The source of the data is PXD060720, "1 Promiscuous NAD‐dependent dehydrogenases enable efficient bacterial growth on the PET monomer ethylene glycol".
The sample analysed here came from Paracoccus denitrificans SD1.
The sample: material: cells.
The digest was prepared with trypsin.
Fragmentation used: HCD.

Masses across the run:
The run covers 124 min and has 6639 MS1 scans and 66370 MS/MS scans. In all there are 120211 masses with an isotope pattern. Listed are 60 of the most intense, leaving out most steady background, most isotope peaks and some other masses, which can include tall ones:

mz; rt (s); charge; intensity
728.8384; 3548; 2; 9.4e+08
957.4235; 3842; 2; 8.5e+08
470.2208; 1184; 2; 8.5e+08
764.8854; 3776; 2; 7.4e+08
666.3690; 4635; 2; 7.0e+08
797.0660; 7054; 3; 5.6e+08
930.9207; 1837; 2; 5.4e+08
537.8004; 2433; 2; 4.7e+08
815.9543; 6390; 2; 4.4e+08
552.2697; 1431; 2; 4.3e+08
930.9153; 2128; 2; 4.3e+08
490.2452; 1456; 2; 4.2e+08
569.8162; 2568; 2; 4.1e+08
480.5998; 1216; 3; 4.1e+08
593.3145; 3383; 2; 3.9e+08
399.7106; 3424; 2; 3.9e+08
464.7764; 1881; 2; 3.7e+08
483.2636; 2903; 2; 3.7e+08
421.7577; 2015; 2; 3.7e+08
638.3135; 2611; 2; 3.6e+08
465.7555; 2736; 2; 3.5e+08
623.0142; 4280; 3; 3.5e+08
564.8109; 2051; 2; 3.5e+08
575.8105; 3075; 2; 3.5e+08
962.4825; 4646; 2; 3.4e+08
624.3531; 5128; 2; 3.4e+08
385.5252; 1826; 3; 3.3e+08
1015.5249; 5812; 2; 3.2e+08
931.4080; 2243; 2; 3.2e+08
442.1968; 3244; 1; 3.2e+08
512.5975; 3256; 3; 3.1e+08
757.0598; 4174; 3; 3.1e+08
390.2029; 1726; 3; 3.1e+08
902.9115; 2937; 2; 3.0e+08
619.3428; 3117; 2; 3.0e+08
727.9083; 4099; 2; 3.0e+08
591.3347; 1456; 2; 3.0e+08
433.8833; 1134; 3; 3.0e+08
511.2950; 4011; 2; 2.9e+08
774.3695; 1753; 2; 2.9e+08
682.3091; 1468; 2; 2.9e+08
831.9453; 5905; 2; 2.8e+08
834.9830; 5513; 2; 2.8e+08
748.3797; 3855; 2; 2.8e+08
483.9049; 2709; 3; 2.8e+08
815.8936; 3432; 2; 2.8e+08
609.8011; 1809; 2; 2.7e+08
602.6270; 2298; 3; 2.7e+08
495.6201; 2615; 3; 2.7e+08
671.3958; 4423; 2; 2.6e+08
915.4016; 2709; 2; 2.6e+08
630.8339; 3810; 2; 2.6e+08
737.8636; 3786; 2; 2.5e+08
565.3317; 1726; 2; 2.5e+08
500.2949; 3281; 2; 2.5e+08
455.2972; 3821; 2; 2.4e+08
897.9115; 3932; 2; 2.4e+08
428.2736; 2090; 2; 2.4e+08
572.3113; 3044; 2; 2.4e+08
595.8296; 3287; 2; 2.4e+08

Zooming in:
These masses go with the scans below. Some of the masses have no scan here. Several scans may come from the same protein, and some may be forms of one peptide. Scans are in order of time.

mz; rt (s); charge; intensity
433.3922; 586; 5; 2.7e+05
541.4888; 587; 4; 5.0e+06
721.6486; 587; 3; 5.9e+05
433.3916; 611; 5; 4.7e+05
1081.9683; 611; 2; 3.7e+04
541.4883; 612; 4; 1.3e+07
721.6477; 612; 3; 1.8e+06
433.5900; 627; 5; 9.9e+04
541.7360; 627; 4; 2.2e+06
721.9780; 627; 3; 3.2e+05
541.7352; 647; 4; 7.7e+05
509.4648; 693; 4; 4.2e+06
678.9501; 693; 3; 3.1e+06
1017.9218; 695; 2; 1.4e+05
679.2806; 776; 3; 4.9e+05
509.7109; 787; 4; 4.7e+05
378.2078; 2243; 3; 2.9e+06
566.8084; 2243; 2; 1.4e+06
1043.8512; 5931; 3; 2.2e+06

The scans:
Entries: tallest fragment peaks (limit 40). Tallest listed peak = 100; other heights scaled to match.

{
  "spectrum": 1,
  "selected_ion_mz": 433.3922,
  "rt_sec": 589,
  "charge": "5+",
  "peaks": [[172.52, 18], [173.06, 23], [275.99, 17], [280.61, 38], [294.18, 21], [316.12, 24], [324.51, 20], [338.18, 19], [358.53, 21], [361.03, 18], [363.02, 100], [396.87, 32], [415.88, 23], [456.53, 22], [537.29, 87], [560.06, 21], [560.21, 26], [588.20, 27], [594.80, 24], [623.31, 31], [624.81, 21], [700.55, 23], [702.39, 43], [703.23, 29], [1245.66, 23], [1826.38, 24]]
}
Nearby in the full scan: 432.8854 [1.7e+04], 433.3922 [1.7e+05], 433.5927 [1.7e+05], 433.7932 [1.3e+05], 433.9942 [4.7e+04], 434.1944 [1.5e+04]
First choice: DDHGYDQSGDGGEKDGINRK
ID confidence: highly likely
Marked peaks: 537.29: y10++ | 702.39: y6 | 396.87: y11+++ | 623.31: y12++ | 703.23: b6 | 588.20: b5 | 560.21: a5 | 594.80: y11++ | 173.06: GD internal | 415.88: y12+++ | 358.53: y10+++ | 294.18: y5++

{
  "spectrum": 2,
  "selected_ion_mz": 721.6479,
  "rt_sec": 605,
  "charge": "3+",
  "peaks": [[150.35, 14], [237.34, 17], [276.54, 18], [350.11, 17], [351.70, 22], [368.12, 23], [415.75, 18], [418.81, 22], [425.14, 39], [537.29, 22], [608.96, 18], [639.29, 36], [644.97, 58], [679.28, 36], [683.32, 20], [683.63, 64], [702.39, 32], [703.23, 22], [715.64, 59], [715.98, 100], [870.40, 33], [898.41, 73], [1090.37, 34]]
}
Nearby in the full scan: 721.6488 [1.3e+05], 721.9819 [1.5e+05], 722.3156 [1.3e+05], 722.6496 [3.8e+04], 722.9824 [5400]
The same neutral mass as scan 1, at another charge and at about the same time. Shared peaks include scan 1's b6, y6 and y10++.
First choice: DDHGYDQSGDGGEKDGINRK
ID confidence: highly likely
Marked peaks: 715.98: precursor-NH3+++ | 898.41: y17++ | 715.64: precursor-H2O+++ | 644.97: y18+++ | 425.14: b4 | 1090.37: b10 | 702.39: y6 | 368.12: b3 | 537.29: y10++ | 351.70: y6++ | 703.23: b6 | 415.75: y7++ | 350.11: b3-H2O

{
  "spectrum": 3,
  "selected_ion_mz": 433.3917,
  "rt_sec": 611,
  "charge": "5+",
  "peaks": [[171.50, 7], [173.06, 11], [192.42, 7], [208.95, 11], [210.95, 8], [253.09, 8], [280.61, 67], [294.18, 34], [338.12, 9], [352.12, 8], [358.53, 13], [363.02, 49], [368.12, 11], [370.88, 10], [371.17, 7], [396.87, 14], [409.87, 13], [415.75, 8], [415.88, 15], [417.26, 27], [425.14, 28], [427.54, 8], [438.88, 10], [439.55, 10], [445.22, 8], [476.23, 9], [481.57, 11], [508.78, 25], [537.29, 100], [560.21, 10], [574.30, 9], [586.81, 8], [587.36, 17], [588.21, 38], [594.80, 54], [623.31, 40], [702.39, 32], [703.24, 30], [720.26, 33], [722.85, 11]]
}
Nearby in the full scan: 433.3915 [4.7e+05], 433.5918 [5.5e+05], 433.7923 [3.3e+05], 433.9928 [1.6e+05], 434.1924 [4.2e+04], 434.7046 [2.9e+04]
Same neutral mass as scan 2, at another charge and at about the same time. Shared peaks include scan 2's b3, b4, b6, y6, y7++ and y10++.
First choice: DDHGYDQSGDGGEKDGINRK
ID confidence: almost certain
Marked peaks: 537.29: y10++ | 594.80: y11++ | 623.31: y12++ | 588.21: b5 | 294.18: y5++ | 702.39: y6 | 703.24: b6 | 425.14: b4 | 417.26: y3 | 508.78: y9++ | 587.36: y5 | 415.88: y12+++ | 396.87: y11+++ | 358.53: y10+++ | 368.12: b3 | 173.06: GD internal | 560.21: a5 | 253.09: DH internal | 352.12: b6++ | 415.75: y7++

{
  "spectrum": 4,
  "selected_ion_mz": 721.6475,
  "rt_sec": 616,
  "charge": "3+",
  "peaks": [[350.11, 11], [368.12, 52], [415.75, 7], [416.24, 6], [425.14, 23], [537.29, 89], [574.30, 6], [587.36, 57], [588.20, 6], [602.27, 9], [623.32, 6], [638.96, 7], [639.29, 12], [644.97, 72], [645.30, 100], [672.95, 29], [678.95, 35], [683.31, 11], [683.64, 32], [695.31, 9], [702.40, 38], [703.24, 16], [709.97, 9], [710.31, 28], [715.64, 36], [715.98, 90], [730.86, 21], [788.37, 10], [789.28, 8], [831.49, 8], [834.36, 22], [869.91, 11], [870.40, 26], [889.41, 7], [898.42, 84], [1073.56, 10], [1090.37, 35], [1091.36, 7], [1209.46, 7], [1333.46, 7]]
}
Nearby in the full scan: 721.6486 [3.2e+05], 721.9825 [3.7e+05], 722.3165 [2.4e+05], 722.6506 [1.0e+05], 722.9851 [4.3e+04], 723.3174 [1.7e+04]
Same precursor as scan 2 and at about the same time. Shared peaks include that scan's b4, b6, b10, y6, y7++, y10++, y17++ and y18+++.
First choice: DDHGYDQSGDGGEKDGINRK
ID confidence: highly likely
Marked peaks: 645.30: y18+++ isotope | 715.98: precursor-NH3+++ | 537.29: y10++ | 898.42: y17++ | 644.97: y18+++ | 587.36: y5 | 368.12: b3 | 702.40: y6 | 715.64: precursor-H2O+++ | 1090.37: b10 | 425.14: b4 | 730.86: y14++ | 703.24: b6 | 350.11: b3-H2O | 869.91: y16++ | 683.31: y19+++ | 788.37: y15++ | 1073.56: y10 | 1333.46: b13 | 889.41: y17-H2O++ | 415.75: y7++ | 588.20: b5 | 623.32: y12++

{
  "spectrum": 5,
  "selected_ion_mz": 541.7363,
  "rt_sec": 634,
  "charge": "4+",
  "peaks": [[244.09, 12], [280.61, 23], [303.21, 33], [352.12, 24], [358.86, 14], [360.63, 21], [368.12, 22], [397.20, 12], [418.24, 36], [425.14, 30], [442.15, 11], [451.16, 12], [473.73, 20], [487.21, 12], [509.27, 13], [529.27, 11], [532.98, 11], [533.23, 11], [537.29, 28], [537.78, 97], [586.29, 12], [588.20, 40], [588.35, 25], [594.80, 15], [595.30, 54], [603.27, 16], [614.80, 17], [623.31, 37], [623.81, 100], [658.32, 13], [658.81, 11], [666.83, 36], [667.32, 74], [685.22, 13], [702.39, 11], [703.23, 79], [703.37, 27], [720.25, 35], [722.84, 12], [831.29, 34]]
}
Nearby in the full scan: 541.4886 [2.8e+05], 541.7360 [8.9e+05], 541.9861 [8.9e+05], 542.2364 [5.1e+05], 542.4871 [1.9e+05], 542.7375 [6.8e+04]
Compared with scan 1, the neutral mass is about 0.99 Da heavier. Shared peaks include that scan's b5 and b6. Shifted by that mass, divided by the ion's charge: scan 1's y6 to 703.37, y10++ to 537.78, y10+++ to 358.86, y11++ to 595.30, y11+++ to 397.20.
First choice: DDHGYDQSGDGGEKDGIN(+0.98)RK
ID confidence: almost certain
Marked peaks: 623.81: y12++ | 537.78: y10++ | 703.23: b6 | 667.32: y13++ | 595.30: y11++ | 588.20: b5 | 418.24: y3 | 831.29: b7 | 303.21: y2 | 425.14: b4 | 703.37: y6 | 588.35: y5 | 352.12: b6++ | 368.12: b3 | 614.80: y12-H2O++ | 358.86: y10+++ | 509.27: y9++ | 658.32: y13-H2O++ | 685.22: b6-H2O | 451.16: b8-NH3++ | 586.29: y11-H2O++ | 397.20: y11+++ | 722.84: y14-NH3++ | 244.09: DQ internal | 529.27: y10-NH3++ | 658.81: y13-NH3++

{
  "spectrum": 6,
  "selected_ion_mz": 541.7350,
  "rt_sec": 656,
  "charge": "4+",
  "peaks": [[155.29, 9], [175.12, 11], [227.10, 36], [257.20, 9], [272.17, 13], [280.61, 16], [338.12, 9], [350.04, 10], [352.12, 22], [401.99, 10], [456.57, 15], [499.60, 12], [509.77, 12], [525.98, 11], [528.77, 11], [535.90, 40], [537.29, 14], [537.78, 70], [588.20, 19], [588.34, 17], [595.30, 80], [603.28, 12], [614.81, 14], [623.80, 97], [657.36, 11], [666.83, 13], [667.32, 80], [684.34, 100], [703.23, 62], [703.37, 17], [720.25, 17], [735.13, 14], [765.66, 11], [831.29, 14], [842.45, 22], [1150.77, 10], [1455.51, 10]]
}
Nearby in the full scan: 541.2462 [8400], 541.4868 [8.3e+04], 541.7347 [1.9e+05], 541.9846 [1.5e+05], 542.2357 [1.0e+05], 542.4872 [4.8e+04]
Same precursor as scan 5 and at about the same time. The peaks in common include scan 5's b6++, b7, y5, y6, y10++, y11++, y12++ and y13++.
First choice: DDHGYDQSGDGGEKDGIN(+0.98)RK
ID confidence: more likely than not
Marked peaks: 623.80: y12++ | 595.30: y11++ | 667.32: y13++ | 537.78: y10++ | 703.23: b6 | 352.12: b6++ | 588.20: b5 | 588.34: y5 | 703.37: y6 | 831.29: b7 | 528.77: y10-H2O++

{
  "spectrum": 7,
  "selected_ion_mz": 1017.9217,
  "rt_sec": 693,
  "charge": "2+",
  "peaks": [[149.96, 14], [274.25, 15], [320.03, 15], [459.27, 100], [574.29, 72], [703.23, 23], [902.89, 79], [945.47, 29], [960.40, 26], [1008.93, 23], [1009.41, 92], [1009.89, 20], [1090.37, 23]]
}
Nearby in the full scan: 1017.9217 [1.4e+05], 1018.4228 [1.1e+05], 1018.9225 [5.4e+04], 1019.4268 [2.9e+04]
Against scan 4, the neutral mass is about 128.09 Da lighter. Recurring here: scan 4's b6 and b10. Shifted by that mass: scan 4's y5 to 459.27 (y4 here), y6 to 574.29 (y5 here), y10 to 945.47 (y9 here).
First choice: DDHGYDQSGDGGEKDGINR
ID confidence: highly likely
Marked peaks: 459.27: y4 | 1009.41: precursor-NH3++ | 902.89: y17++ | 574.29: y5 | 945.47: y9 | 960.40: y18++ | 1090.37: b10 | 703.23: b6

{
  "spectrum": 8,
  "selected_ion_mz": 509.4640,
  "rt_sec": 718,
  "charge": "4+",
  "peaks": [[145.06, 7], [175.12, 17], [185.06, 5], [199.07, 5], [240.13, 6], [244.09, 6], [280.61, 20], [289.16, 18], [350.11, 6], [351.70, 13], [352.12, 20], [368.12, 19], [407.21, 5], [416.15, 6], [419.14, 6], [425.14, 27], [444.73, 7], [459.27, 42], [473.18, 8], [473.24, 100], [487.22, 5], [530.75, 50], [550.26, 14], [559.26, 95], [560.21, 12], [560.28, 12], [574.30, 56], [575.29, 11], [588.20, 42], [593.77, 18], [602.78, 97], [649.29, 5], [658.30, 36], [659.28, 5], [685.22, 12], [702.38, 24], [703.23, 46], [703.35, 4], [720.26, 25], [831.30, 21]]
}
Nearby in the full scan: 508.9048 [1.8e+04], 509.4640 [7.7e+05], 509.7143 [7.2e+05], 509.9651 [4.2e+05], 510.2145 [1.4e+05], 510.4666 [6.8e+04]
Same neutral mass as scan 7, at another charge and at about the same time. Shared peaks include that scan's b6, y4 and y5.
First choice: DDHGYDQSGDGGEKDGINR
ID confidence: almost certain
Marked peaks: 473.24: y9++ | 602.78: y12++ | 559.26: y11++ | 574.30: y5 | 530.75: y10++ | 703.23: b6 | 588.20: b5 | 459.27: y4 | 658.30: y13-NH3++ | 425.14: b4 | 702.38: y6 | 831.30: b7 | 352.12: b6++ | 368.12: b3 | 593.77: y12-H2O++ | 289.16: y2 | 175.12: y1 | 550.26: y11-H2O++ | 351.70: y6++ | 560.21: a5 | 685.22: b6-H2O | 473.18: DHGY internal | 145.06: SG internal | 444.73: y8++ | 244.09: DQ internal | 350.11: b3-H2O | 416.15: b7++ | 407.21: y7-H2O++

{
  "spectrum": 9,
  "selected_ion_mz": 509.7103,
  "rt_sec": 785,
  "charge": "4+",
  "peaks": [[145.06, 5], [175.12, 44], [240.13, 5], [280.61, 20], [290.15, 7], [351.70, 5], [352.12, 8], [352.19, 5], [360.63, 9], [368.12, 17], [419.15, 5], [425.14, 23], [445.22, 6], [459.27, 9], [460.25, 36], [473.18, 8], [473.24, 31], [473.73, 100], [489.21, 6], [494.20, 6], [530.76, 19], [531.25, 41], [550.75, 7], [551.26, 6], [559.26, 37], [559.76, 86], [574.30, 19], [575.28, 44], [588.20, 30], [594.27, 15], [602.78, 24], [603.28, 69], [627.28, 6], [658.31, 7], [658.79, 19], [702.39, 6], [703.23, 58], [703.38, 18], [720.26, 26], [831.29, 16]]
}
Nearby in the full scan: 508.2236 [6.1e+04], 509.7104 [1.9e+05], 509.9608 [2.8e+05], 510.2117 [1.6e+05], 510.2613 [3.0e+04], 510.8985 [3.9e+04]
Compared with scan 7, this peptide measures about 0.98 Da heavier. Recurring here: that scan's b6. Moved by the same mass: scan 7's y4 to 460.25, y5 to 575.28.
First choice: DDHGYDQSGDGGEKDGIN(+0.98)R
ID confidence: almost certain
Marked peaks: 473.73: y9++ | 559.76: y11++ | 603.28: y12++ | 703.23: b6 | 575.28: y5 | 175.12: y1 | 531.25: y10++ | 460.25: y4 | 588.20: b5 | 425.14: b4 | 658.79: y13-NH3++ | 703.38: y6 | 368.12: b3 | 831.29: b7 | 594.27: y12-H2O++ | 352.12: b6++ | 473.18: DHGY internal | 658.31: y13-H2O++ | 290.15: y2 | 550.75: y11-H2O++ | 445.22: y8++ | 352.19: y6++ | 145.06: SG internal

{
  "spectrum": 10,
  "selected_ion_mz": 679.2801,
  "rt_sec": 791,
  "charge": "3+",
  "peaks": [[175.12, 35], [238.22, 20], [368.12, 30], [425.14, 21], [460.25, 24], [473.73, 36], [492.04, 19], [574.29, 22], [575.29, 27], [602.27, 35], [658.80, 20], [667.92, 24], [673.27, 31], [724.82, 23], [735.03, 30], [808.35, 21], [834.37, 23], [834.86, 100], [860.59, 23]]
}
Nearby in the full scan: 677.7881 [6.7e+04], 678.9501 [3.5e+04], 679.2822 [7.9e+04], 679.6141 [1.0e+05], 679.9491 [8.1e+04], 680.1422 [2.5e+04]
Same neutral mass as scan 9, at another charge and at about the same time. The peaks in common include scan 9's b3, b4, y1, y4, y5 and y9++.
First choice: DDHGYDQSGDGGEKDGIN(+0.98)R
ID confidence: highly likely
Marked peaks: 834.86: y16++ | 473.73: y9++ | 175.12: y1 | 673.27: precursor-H2O+++ | 368.12: b3 | 575.29: y5 | 460.25: y4 | 724.82: y14++ | 425.14: b4 | 658.80: y13-NH3++

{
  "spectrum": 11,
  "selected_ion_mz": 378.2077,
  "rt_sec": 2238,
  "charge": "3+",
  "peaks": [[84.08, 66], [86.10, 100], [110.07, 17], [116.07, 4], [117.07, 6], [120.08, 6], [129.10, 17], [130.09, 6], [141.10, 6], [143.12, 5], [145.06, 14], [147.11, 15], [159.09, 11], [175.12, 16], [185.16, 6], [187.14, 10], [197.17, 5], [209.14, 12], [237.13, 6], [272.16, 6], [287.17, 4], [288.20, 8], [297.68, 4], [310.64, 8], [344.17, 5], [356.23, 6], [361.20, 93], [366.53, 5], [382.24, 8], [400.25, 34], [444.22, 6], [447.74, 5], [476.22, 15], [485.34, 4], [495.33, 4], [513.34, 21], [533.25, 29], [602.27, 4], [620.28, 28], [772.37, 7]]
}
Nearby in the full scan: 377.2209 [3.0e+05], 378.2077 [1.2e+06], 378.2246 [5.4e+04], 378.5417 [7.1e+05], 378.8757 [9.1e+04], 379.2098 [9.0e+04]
First choice: KTIGLSGDWR
ID confidence: almost certain
Marked peaks: 86.10: imm L/I | 361.20: y2 | 84.08: imm K-NH3 | 400.25: b4 | 533.25: y4 | 620.28: y5 | 513.34: b5 | 175.12: y1 | 476.22: y3 | 145.06: SG internal | 159.09: imm W | 310.64: y5++ | 382.24: b4-H2O | 772.37: y7-H2O | 117.07: SG-CO internal | 272.16: TIG internal | 344.17: y2-NH3 | 485.34: a5 | 602.27: y5-H2O | 495.33: b5-H2O

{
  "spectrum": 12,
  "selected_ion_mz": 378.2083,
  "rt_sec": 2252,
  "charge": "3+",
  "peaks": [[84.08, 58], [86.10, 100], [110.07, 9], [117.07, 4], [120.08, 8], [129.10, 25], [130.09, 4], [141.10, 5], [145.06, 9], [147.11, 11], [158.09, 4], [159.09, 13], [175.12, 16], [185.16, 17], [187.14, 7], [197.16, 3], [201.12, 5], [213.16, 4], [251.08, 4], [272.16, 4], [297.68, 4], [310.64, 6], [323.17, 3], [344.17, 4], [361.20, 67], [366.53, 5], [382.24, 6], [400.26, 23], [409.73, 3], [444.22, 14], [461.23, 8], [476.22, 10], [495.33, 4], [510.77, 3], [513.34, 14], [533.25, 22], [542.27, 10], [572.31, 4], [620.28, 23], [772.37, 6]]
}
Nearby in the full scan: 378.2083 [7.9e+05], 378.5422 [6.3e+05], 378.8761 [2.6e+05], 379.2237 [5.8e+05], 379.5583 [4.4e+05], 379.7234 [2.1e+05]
Same precursor as scan 11 and at about the same time. The peaks in common include scan 11's b4, b5, y1, y2, y4, y5 and y5++.
First choice: KTIGLSGDWR
ID confidence: almost certain
Marked peaks: 86.10: imm L/I | 361.20: y2 | 84.08: imm K-NH3 | 620.28: y5 | 400.26: b4 | 533.25: y4 | 175.12: y1 | 513.34: b5 | 159.09: imm W | 145.06: SG internal | 382.24: b4-H2O | 310.64: y5++ | 772.37: y7-H2O | 201.12: LS internal | 117.07: SG-CO internal | 158.09: y1-NH3 | 495.33: b5-H2O | 344.17: y2-NH3 | 272.16: TIG internal

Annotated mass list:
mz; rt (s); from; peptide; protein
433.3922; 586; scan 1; DDHGYDQSGDGGEKDGINRK; TonB-dependent receptor (A1B1S5)
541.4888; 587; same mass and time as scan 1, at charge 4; DDHGYDQSGDGGEKDGINRK; TonB-dependent receptor (A1B1S5)
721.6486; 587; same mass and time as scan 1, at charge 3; DDHGYDQSGDGGEKDGINRK; TonB-dependent receptor (A1B1S5)
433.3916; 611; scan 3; DDHGYDQSGDGGEKDGINRK; TonB-dependent receptor (A1B1S5)
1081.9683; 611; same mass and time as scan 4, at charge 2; DDHGYDQSGDGGEKDGINRK; TonB-dependent receptor (A1B1S5)
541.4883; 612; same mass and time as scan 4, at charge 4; DDHGYDQSGDGGEKDGINRK; TonB-dependent receptor (A1B1S5)
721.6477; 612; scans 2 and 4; DDHGYDQSGDGGEKDGINRK; TonB-dependent receptor (A1B1S5)
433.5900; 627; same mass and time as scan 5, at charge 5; DDHGYDQSGDGGEKDGIN(+0.98)RK; TonB-dependent receptor (A1B1S5)
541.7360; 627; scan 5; DDHGYDQSGDGGEKDGIN(+0.98)RK; TonB-dependent receptor (A1B1S5)
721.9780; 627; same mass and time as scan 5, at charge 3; DDHGYDQSGDGGEKDGIN(+0.98)RK; TonB-dependent receptor (A1B1S5)
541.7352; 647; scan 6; DDHGYDQSGDGGEKDGIN(+0.98)RK (uncertain); TonB-dependent receptor (A1B1S5), if the peptide is right
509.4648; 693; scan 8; DDHGYDQSGDGGEKDGINR; TonB-dependent receptor (A1B1S5)
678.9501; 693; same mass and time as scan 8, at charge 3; DDHGYDQSGDGGEKDGINR; TonB-dependent receptor (A1B1S5)
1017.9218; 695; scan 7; DDHGYDQSGDGGEKDGINR; TonB-dependent receptor (A1B1S5)
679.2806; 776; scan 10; DDHGYDQSGDGGEKDGIN(+0.98)R; TonB-dependent receptor (A1B1S5)
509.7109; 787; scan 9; DDHGYDQSGDGGEKDGIN(+0.98)R; TonB-dependent receptor (A1B1S5)
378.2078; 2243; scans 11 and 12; KTIGLSGDWR; TonB-dependent receptor (A1B1S5)
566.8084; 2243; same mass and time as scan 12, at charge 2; KTIGLSGDWR; TonB-dependent receptor (A1B1S5)
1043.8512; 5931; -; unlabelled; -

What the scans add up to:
- Scans 1, 2, 3, 4, 5, 7, 8, 9, 10, 11 and 12: 3 peptides of TonB-dependent receptor (Pden_1368, A1B1S5). These scans cover residues 196-224 of its 627 residues. Scan 6 may belong here too.